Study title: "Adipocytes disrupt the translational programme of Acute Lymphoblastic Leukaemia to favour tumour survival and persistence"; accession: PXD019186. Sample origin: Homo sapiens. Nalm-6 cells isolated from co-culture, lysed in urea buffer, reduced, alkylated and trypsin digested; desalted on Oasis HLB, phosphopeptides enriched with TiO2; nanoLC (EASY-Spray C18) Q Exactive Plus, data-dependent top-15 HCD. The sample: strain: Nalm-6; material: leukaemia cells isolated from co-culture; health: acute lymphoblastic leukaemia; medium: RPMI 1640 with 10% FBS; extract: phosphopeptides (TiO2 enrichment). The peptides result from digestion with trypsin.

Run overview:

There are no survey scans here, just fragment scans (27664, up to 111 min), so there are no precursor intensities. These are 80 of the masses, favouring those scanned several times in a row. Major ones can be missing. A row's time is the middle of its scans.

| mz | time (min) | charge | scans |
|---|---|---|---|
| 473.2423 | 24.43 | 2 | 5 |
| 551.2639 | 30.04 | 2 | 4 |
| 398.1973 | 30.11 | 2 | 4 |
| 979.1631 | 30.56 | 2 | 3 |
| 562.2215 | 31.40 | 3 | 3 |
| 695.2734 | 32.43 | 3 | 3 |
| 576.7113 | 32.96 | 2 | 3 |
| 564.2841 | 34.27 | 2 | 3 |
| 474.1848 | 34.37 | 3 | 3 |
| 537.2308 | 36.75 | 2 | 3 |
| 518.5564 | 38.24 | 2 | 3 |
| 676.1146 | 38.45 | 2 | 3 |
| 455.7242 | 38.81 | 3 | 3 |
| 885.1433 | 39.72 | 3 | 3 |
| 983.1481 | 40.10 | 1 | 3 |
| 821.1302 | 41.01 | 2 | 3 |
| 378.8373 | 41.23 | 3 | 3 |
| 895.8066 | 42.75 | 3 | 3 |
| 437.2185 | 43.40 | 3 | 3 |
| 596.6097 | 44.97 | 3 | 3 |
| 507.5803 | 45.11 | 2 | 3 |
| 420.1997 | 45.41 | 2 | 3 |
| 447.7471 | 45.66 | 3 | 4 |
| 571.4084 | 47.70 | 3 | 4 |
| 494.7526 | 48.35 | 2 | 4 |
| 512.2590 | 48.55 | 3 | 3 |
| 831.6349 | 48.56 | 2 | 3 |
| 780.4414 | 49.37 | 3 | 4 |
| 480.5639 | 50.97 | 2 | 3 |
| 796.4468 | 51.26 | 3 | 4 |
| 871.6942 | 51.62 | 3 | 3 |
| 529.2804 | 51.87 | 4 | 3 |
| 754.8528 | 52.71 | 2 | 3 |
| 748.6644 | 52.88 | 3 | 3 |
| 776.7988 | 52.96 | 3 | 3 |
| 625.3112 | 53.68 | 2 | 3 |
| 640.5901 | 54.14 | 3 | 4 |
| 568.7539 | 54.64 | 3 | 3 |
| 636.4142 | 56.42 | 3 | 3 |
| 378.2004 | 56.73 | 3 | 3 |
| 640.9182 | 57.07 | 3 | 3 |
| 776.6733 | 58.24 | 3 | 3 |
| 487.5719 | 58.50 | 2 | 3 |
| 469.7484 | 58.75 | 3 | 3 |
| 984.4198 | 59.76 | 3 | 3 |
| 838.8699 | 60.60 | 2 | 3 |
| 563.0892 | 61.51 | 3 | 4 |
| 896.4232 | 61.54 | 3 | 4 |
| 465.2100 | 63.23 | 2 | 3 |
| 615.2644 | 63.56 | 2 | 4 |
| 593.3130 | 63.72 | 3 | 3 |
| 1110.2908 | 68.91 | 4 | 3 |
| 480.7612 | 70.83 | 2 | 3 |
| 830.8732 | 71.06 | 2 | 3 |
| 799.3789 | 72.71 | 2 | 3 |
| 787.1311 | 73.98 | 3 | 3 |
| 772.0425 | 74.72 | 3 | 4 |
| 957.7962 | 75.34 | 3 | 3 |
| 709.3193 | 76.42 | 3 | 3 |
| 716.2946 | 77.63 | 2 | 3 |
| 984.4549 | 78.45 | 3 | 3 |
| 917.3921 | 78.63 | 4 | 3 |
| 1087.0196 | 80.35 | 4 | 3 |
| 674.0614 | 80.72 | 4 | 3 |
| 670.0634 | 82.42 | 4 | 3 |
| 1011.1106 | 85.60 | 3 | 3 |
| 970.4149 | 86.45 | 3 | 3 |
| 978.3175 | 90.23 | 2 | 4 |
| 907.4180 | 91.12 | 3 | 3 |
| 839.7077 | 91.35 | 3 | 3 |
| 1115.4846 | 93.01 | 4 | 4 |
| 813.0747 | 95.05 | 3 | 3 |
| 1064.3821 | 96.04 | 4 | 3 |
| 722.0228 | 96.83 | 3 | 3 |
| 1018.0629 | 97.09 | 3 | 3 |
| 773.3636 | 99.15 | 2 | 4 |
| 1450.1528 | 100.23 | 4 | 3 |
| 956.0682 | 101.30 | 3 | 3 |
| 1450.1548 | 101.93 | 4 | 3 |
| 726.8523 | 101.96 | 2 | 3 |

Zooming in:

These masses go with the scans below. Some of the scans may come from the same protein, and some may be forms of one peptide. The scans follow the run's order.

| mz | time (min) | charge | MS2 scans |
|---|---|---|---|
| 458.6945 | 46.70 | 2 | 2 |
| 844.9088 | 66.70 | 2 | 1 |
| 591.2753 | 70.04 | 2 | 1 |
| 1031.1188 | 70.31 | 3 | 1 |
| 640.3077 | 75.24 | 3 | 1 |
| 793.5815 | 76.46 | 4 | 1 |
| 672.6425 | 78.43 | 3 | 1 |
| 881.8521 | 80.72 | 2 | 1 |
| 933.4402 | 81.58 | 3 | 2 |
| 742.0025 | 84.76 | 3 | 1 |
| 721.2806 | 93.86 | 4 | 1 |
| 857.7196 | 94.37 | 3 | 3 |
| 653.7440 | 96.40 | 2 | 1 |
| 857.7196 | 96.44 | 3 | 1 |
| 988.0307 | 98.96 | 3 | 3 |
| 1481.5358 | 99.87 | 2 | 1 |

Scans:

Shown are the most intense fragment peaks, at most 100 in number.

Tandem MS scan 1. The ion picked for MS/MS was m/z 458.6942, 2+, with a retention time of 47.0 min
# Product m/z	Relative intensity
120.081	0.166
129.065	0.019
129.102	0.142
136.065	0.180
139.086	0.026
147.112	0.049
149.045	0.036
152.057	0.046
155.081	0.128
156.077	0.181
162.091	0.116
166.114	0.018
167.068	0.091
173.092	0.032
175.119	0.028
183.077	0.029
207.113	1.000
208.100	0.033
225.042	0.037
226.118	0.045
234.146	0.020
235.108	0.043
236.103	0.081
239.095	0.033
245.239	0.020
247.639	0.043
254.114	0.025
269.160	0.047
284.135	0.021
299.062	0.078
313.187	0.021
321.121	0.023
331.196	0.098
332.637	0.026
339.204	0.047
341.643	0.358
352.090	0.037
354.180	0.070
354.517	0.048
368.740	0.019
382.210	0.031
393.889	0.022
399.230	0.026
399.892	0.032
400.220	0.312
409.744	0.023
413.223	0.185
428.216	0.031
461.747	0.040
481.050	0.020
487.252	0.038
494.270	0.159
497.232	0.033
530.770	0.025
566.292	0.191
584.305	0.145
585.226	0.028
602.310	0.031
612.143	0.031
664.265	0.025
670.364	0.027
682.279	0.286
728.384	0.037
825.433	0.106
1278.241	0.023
Best match: SFPSS[Phospho]PSK, probability 95%; alternatively SFPS[Phospho]SPSK, probability 5%
These differ only in where the modification sits.
Protein: Histone-lysine N-methyltransferase EHMT2 (EHMT2, Q96KQ7)
Peak identities for the first candidate: 120.081: imm(F) | 129.102: y1-H2O | 147.112: y1 | 207.113: a2 | 234.146: y2 | 235.108: b2 | 313.187: y3-H2O | 331.196: y3 | 332.637: y6-H2O++ | 341.643: y6++ | 352.090: PSS[Phospho] internal | 400.220: y4-H3PO4 | 487.252: y5-H3PO4 | 584.305: y6-H3PO4 | 585.226: y5 | 664.265: y6-H2O | 682.279: y6

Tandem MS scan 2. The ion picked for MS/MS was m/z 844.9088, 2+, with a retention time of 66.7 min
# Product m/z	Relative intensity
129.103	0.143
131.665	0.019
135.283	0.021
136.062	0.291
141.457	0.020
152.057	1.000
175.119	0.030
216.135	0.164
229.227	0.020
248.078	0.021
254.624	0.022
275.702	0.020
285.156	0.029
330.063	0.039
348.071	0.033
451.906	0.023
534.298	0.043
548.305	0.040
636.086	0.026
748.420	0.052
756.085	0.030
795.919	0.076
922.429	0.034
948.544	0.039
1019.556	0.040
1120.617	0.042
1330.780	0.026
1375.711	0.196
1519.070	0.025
Best match: SKS[Phospho]DATASISLSSNLK, probability 85%
Protein: Phosphatidylinositol 4-kinase beta (PI4KB, Q9UBF8)
Peak identities: 129.103: y1-H2O | 216.135: b2 | 285.156: b3-H3PO4 | 548.305: y5 | 748.420: y7 | 795.919: prec-H3PO4++ | 948.544: y9 | 1019.556: y10 | 1120.617: y11 | 1375.711: y14-H3PO4

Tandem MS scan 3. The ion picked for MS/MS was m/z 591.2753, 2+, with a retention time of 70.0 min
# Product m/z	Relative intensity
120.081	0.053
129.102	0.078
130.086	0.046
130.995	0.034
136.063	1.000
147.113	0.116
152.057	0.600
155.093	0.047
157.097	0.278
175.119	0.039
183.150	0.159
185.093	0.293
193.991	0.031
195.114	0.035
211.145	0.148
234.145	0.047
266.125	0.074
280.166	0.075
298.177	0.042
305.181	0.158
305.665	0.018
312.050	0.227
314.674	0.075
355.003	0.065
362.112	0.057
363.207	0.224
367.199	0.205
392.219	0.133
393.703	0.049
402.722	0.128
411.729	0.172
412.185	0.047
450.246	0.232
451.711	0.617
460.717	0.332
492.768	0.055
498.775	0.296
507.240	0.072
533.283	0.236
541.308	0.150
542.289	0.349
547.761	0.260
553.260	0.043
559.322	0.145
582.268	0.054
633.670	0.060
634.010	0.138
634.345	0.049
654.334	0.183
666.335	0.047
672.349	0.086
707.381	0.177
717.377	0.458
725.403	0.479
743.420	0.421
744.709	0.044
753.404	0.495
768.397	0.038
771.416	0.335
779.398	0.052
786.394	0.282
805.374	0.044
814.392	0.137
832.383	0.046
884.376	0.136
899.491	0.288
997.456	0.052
Best match: SPIS[Phospho]PLSDASK, probability 99%
Protein: AF4/FMR2 family member 3 (AFF3, P51826)
Peak identities: 129.102: y1-H2O | 130.086: y1-NH3 | 147.113: y1 | 157.097: a2 | 185.093: b2 | 234.145: y2 | 280.166: b3-H2O | 298.177: b3 | 305.181: y3 | 367.199: b4-H3PO4 | 393.703: y8-H3PO4++ | 450.246: y9-H3PO4++ | 498.775: y10-H3PO4++ | 507.240: y5 | 542.289: prec-H3PO4++ | 547.761: y10++ | 582.268: prec-H2O++ | 717.377: y7 | 779.398: b8-H3PO4 | 786.394: y8-H3PO4 | 884.376: y8 | 899.491: y9-H3PO4 | 997.456: y9

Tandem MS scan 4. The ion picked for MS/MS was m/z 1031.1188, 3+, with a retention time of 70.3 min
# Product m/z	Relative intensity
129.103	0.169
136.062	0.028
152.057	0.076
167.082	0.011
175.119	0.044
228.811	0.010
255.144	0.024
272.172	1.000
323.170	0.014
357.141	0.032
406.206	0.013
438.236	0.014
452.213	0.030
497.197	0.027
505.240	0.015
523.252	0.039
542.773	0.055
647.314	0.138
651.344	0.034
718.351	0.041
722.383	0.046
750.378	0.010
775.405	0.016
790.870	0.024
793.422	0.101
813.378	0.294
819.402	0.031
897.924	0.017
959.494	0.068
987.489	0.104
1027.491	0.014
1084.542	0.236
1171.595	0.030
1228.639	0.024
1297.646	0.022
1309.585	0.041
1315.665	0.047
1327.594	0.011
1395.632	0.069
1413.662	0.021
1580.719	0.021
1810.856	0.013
Best match: AAKPGPAEAPS[Phospho]PTASPSGDAS[Phospho]PPATAPYDPR, probability 80%
Protein: Zinc finger CCCH domain-containing protein 4 (ZC3H4, Q9UPT8), if the peptide is right
Peak identities: 175.119: y1 | 255.144: y2-NH3 | 272.172: y2 | 323.170: PGPA internal | 357.141: PSGD internal | 438.236: PPATA internal | 452.213: PGPAE internal | 523.252: PGPAEA internal | 542.773: y10++ | 647.314: y5 | 718.351: y6 | 722.383: b8 | 750.378: b17-H3PO4++ | 775.405: b9-H2O | 790.870: y16-H3PO4++ | 793.422: b9 | 819.402: y7 | 959.494: b11-H3PO4 | 987.489: y9 | 1084.542: y10 | 1228.639: b14-H3PO4 | 1309.585: b14-NH3 | 1315.665: b15-H3PO4 | 1395.632: b15-H2O

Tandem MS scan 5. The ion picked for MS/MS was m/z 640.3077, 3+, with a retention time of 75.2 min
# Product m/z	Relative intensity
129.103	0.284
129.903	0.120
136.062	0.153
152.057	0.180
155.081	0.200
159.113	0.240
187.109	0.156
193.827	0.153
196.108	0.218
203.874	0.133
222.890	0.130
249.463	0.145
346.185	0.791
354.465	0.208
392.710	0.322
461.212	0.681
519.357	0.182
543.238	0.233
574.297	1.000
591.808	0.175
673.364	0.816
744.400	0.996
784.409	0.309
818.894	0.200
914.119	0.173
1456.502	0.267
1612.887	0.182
Best match: SVGDNSSDLSNVAVIDGNR, probability 90%
Protein: Elongator complex protein 1 (ELP1, O95163)
Peak identities: 159.113: a2 | 187.109: b2 | 346.185: y3 | 461.212: y4 | 574.297: y5 | 673.364: y6 | 744.400: y7

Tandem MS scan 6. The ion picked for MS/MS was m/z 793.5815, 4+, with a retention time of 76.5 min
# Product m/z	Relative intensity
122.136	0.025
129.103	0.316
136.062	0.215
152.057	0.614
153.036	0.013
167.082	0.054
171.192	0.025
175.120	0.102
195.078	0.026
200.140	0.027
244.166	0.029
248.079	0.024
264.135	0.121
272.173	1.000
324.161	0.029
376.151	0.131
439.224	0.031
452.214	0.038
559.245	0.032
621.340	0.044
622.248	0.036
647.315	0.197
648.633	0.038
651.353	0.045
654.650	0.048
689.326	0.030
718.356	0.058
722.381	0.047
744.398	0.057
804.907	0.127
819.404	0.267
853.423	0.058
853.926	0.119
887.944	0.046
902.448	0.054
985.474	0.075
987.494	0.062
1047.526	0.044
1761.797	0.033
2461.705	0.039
Best match: AAKPGPAEAPS[Phospho]PTAS[Phospho]PSGDAS[Phospho]PPATAPYDPR, probability 35%; alternatively AAKPGPAEAPS[Phospho]PTASPS[Phospho]GDAS[Phospho]PPATAPYDPR, probability 5%
These differ only in where the modification sits.
Protein: Zinc finger CCCH domain-containing protein 4 (ZC3H4, Q9UPT8), if the peptide is right
Peak identities for the first candidate: 175.120: y1 | 200.140: AK internal | 272.173: y2 | 324.161: y5++ | 376.151: PYD internal | 452.214: PGPAE internal | 647.315: y5 | 718.356: y6 | 722.381: b8 | 819.404: y7 | 987.494: y9

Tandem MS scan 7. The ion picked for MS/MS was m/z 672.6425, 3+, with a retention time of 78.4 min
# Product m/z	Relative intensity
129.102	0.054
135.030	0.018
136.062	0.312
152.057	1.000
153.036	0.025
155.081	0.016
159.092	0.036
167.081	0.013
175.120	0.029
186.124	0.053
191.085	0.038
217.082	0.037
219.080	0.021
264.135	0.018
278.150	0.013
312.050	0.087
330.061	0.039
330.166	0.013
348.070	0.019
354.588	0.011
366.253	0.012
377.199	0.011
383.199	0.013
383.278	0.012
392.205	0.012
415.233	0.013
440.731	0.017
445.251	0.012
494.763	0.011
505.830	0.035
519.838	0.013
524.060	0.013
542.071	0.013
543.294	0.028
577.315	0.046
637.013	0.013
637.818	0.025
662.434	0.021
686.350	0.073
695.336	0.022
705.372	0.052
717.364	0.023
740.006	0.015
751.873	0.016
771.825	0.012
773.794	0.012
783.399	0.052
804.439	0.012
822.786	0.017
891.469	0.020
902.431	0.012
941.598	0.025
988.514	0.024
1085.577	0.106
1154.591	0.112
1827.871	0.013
Best match: MSMTGAGKS[Phospho]PPSVQSLAMR, probability 95%; alternatively MSMT[Phospho]GAGKSPPSVQSLAMR, probability 5%
These differ only in where the modification sits.
Protein: Histone-lysine N-methyltransferase EHMT2 (EHMT2, Q96KQ7)
Peak identities for the first candidate: 175.120: y1 | 191.085: a2 | 219.080: b2 | 377.199: y3 | 494.763: y9++ | 543.294: y10++ | 577.315: y5 | 705.372: y6 | 804.439: y7 | 891.469: y8 | 988.514: y9 | 1085.577: y10 | 1154.591: y11-H3PO4

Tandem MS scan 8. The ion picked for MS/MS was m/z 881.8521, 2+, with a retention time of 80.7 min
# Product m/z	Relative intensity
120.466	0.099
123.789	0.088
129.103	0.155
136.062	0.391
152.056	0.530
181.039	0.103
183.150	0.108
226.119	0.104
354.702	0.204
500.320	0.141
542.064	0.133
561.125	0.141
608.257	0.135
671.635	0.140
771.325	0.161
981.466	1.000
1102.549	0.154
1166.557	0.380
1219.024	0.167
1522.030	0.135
Best match: S[Phospho]ENGENAPIYC[Carbamidomethyl]IC[Carbamidomethyl]R, probability 90%
Protein: CXXC-type zinc finger protein 1 (CXXC1, Q9P0U4)
Peak identities: 608.257: y4 | 771.325: y5 | 981.466: y7 | 1166.557: y9

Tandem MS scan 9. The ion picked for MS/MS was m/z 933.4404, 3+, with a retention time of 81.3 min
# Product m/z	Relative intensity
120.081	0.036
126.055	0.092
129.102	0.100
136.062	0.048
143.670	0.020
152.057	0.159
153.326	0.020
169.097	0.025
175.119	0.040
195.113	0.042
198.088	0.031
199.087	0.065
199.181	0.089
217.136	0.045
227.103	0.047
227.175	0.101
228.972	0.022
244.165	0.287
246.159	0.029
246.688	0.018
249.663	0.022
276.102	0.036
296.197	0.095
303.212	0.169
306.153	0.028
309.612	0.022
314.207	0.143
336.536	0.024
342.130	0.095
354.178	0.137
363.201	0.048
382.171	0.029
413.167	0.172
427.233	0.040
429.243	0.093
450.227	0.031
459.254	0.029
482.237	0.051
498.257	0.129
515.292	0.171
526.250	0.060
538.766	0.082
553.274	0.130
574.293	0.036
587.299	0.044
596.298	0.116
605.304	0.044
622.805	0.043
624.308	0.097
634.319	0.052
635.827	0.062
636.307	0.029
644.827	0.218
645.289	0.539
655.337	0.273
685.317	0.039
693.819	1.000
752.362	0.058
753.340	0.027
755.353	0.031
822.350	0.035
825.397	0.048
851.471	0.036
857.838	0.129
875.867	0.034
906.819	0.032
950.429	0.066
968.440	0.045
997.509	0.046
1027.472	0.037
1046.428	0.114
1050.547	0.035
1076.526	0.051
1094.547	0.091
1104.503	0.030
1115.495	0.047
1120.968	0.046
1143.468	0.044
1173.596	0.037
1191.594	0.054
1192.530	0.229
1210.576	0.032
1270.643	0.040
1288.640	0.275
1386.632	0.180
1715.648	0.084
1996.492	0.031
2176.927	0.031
Best match: LLSMPGAQGAAAAGSEPPPATTS[Phospho]PEGQPK, probability 80%; alternatively LLSMPGAQGAAAAGSEPPPATT[Phospho]SPEGQPK, probability 5%
These differ only in where the modification sits.
Protein: Histone-lysine N-methyltransferase EHMT2 (EHMT2, Q96KQ7)
Peak identities for the first candidate: 129.102: y1-H2O | 169.097: PA internal | 195.113: PP internal | 199.181: a2 | 227.103: EP internal | 227.175: b2 | 244.165: y2 | 296.197: b3-H2O | 314.207: b3 | 354.178: PGAQ internal | 363.201: PPPA internal | 427.233: b4-H2O | 429.243: y4 | 482.237: PGAQGA internal | 596.298: y12-H3PO4++ | 644.827: y13-H3PO4++ | 645.289: y12++ | 655.337: y6 | 693.819: y13++ | 822.350: y7 | 825.397: y8-H3PO4 | 997.509: b11 | 1050.547: b12-H2O | 1094.547: y11-H3PO4 | 1191.594: y12-H3PO4 | 1192.530: y11 | 1288.640: y13-H3PO4 | 1386.632: y13

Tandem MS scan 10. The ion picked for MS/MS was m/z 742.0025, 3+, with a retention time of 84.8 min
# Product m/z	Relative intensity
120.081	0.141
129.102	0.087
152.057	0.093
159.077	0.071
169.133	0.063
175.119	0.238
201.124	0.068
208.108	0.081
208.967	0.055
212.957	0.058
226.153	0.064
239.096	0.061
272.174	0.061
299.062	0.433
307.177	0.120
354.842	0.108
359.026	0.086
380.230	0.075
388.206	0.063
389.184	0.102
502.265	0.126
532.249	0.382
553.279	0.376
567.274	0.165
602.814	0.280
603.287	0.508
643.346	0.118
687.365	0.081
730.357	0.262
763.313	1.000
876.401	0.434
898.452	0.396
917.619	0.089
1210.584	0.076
Best match: IPYQPMPASS[Phospho]PVIC[Carbamidomethyl]AGGQDR, probability 70%; alternatively IPYQPMPAS[Phospho]SPVIC[Carbamidomethyl]AGGQDR, probability 15%
These differ only in where the modification sits.
Protein: Poly(rC)-binding protein 1 (PCBP1, Q15365)
Peak identities for the first candidate: 159.077: AS internal | 175.119: y1 | 389.184: PYQ internal | 502.265: b4 | 532.249: y5 | 603.287: y6 | 730.357: b6 | 763.313: y7 | 876.401: y8 | 898.452: b8

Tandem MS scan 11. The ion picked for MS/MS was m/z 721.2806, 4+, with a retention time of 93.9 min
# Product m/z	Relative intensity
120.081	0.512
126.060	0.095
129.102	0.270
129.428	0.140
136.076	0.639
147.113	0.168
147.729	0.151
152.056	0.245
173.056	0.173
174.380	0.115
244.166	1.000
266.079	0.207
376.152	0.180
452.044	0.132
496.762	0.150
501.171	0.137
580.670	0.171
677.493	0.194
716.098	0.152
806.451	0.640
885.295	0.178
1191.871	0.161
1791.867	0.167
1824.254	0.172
Best match: DGDSYDPYDFS[Phospho]DTEEEMPQVHTPK, probability 20%; alternatively DGDS[Phospho]YDPYDFSDTEEEMPQVHTPK, probability 20%; alternatively DGDSYDPYDFSDT[Phospho]EEEMPQVHTPK, probability 10%; alternatively DGDSY[Phospho]DPYDFSDTEEEMPQVHTPK, probability 5%
These differ only in where the modification sits.
Protein: DNA replication licensing factor MCM3 (MCM3, P25205), if the peptide is right
Peak identities for the first candidate: 120.081: imm(F) | 129.102: y1-H2O | 136.076: imm(Y) | 147.113: y1 | 173.056: b2 | 244.166: y2 | 376.152: YDP internal | 806.451: y7

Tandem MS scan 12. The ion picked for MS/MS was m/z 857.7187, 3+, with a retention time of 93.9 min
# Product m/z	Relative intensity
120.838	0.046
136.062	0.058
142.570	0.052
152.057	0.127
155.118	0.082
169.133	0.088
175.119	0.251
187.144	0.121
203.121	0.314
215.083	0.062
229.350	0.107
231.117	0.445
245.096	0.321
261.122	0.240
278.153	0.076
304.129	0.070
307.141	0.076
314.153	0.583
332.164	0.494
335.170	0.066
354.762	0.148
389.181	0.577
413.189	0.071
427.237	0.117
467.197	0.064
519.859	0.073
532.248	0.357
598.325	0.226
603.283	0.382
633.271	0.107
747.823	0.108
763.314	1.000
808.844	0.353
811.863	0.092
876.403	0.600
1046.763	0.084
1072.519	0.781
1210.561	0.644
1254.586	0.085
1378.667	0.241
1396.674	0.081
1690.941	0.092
Best match: VMTIPYQPM[Oxidation]PASS[Phospho]PVIC[Carbamidomethyl]AGGQDR, probability 75%; alternatively VMTIPYQPM[Oxidation]PAS[Phospho]SPVIC[Carbamidomethyl]AGGQDR, probability 15%
These differ only in where the modification sits.
Protein: Poly(rC)-binding protein 1 (PCBP1, Q15365)
Peak identities for the first candidate: 175.119: y1 | 203.121: a2 | 231.117: b2 | 245.096: PM[Oxidation] internal | 261.122: PY internal | 314.153: b3-H2O | 332.164: b3 | 389.181: PYQ internal | 427.237: b4-H2O | 532.248: y5 | 603.283: y6 | 633.271: PYQPM[Oxidation] internal | 747.823: y14++ | 763.314: y7 | 876.403: y8 | 1072.519: y10 | 1396.674: y14-H3PO4

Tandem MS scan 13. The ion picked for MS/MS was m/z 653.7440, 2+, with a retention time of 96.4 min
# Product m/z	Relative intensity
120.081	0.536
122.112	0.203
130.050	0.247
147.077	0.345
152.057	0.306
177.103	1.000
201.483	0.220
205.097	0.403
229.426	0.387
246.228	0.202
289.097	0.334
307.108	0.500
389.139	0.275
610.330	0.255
Best match: GFDPTAS[Phospho]PFC[Carbamidomethyl]Q, probability 85%; alternatively GFDPT[Phospho]ASPFC[Carbamidomethyl]Q, probability 5%
These differ only in where the modification sits.
Protein: Zinc finger CCCH domain-containing protein 4 (ZC3H4, Q9UPT8)
Peak identities for the first candidate: 120.081: imm(F) | 130.050: y1-NH3 | 147.077: y1 | 177.103: a2 | 205.097: b2 | 289.097: y2-H2O | 307.108: y2

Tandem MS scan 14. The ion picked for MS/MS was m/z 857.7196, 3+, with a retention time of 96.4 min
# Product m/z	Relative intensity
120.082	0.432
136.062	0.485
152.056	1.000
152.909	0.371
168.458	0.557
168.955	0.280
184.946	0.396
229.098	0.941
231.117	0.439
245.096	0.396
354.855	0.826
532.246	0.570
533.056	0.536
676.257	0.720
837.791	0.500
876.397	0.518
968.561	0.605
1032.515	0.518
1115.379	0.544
Best match: VMTIPYQPM[Oxidation]PASS[Phospho]PVIC[Carbamidomethyl]AGGQDR, probability 30%; alternatively VMTIPYQPM[Oxidation]PAS[Phospho]SPVIC[Carbamidomethyl]AGGQDR, probability 15%; alternatively VMTIPY[Phospho]QPM[Oxidation]PASSPVIC[Carbamidomethyl]AGGQDR, probability 15%
These differ only in where the modification sits.
Protein: Poly(rC)-binding protein 1 (PCBP1, Q15365), if the peptide is right
Peak identities for the first candidate: 231.117: b2 | 532.246: y5 | 876.397: y8

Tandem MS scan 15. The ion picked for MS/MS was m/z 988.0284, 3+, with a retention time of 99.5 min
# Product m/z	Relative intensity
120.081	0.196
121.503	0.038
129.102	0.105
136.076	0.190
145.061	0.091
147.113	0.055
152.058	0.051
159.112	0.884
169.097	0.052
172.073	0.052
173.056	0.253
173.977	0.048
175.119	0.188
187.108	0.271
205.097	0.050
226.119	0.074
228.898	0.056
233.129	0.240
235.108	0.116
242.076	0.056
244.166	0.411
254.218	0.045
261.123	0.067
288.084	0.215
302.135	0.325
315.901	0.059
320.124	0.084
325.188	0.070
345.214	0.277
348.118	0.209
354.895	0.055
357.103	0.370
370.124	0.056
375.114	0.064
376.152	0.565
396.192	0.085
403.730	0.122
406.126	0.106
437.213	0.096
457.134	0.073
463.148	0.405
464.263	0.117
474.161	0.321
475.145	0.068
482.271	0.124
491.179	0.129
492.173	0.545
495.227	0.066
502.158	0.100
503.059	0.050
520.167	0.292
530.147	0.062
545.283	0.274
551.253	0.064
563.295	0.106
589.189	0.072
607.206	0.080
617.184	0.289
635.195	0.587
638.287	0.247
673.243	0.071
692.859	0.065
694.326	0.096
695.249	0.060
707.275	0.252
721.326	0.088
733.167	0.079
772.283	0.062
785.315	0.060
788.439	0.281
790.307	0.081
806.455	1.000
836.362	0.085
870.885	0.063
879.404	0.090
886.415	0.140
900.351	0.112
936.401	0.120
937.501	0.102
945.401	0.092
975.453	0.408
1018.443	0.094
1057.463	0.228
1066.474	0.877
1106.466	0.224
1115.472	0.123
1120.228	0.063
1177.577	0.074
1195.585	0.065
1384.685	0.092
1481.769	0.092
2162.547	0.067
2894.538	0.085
Best match: DGDS[Phospho]YDPYDFS[Phospho]DTEEEMPQVHTPK, probability 70%; alternatively DGDS[Phospho]YDPYDFSDT[Phospho]EEEMPQVHTPK, probability 20%
These differ only in where the modification sits.
Protein: DNA replication licensing factor MCM3 (MCM3, P25205)
Peak identities for the first candidate: 120.081: imm(F) | 129.102: y1-H2O | 136.076: imm(Y) | 145.061: a2 | 147.113: y1 | 173.056: b2 | 226.119: PQ internal | 233.129: y4-NH3++ | 244.166: y2 | 261.123: PY internal | 288.084: b3 | 325.188: PQV internal | 345.214: y3 | 357.103: b4-H3PO4 | 376.152: YDP internal | 403.730: y7++ | 464.263: y4-H2O | 482.271: y4 | 491.179: DPYD internal | 520.167: b5-H3PO4 | 563.295: PQVHT internal | 635.195: b6-H3PO4 | 733.167: b6 | 788.439: y7-H2O | 806.455: y7 | 936.401: y16-H3PO4++ | 937.501: y8 | 1066.474: y18-H3PO4++ | 1106.466: y18-H2O++ | 1115.472: y18++ | 1177.577: y10-H2O | 1195.585: y10

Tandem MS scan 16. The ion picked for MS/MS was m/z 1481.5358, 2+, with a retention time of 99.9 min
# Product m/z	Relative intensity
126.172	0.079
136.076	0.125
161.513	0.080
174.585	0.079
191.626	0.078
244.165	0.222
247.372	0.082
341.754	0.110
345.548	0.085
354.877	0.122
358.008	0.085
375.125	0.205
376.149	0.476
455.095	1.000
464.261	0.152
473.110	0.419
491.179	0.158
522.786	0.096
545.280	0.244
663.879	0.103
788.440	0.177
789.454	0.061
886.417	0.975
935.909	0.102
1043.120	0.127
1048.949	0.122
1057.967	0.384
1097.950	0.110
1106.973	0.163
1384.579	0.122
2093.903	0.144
Best match: DGDSY[Phospho]DPYDFSDTEEEMPQVHT[Phospho]PK, probability 20%; alternatively DGDS[Phospho]YDPYDFSDTEEEMPQVHT[Phospho]PK, probability 15%; alternatively DGDSYDPYDFS[Phospho]DTEEEMPQVHT[Phospho]PK, probability 10%; alternatively DGDSYDPYDFSDT[Phospho]EEEMPQVHT[Phospho]PK, probability 5%
These differ only in where the modification sits.
Protein: DNA replication licensing factor MCM3 (MCM3, P25205), if the peptide is right
Peak identities for the first candidate: 136.076: imm(Y) | 244.165: y2 | 376.149: DPY internal | 464.261: y4-H3PO4 | 491.179: DPYD internal | 788.440: y7-H3PO4 | 886.417: y7

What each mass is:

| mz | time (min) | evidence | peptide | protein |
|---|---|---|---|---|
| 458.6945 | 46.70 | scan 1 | SFPSS[Phospho]PSK (site uncertain) | EHMT2 |
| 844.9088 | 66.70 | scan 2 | SKS[Phospho]DATASISLSSNLK | PI4KB |
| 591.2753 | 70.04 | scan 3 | SPIS[Phospho]PLSDASK | AFF3 |
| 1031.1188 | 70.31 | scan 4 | AAKPGPAEAPS[Phospho]PTASPSGDAS[Phospho]PPATAPYDPR (uncertain) | ZC3H4, if the peptide is right |
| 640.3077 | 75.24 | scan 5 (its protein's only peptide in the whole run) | SVGDNSSDLSNVAVIDGNR | ELP1 (rests on one peptide) |
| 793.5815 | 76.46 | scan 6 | AAKPGPAEAPS[Phospho]PTAS[Phospho]PSGDAS[Phospho]PPATAPYDPR (only a guess) | ZC3H4, if the peptide is right |
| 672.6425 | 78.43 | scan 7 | MSMTGAGKS[Phospho]PPSVQSLAMR (site uncertain) | EHMT2 |
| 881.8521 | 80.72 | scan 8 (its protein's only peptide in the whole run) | S[Phospho]ENGENAPIYC[Carbamidomethyl]IC[Carbamidomethyl]R | CXXC1 (rests on one peptide) |
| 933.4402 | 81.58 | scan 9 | LLSMPGAQGAAAAGSEPPPATTS[Phospho]PEGQPK (site uncertain) | EHMT2 |
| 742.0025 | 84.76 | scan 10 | IPYQPMPASS[Phospho]PVIC[Carbamidomethyl]AGGQDR (site uncertain) | PCBP1 |
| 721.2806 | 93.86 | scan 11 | DGDSYDPYDFS[Phospho]DTEEEMPQVHTPK (only a guess) | MCM3, if the peptide is right |
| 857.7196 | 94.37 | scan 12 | VMTIPYQPM[Oxidation]PASS[Phospho]PVIC[Carbamidomethyl]AGGQDR (site uncertain) | PCBP1 |
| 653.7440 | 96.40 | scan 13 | GFDPTAS[Phospho]PFC[Carbamidomethyl]Q (site uncertain) | ZC3H4 |
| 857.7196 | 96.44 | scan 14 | VMTIPYQPM[Oxidation]PASS[Phospho]PVIC[Carbamidomethyl]AGGQDR (only a guess) | PCBP1, if the peptide is right |
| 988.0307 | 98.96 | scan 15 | DGDS[Phospho]YDPYDFS[Phospho]DTEEEMPQVHTPK (site uncertain) | MCM3 |
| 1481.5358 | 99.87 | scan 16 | DGDSY[Phospho]DPYDFSDTEEEMPQVHT[Phospho]PK (only a guess) | MCM3, if the peptide is right |

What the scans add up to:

- Scans 1, 7 and 9: 3 peptides of Histone-lysine N-methyltransferase EHMT2 (EHMT2, Q96KQ7). These scans cover residues 115-122 and 132-179 of its 1210 residues.
- Scans 10 and 12: 2 peptides of Poly(rC)-binding protein 1 (PCBP1, Q15365). These scans cover residues 178-200 of its 356 residues. Scan 14 may belong here too.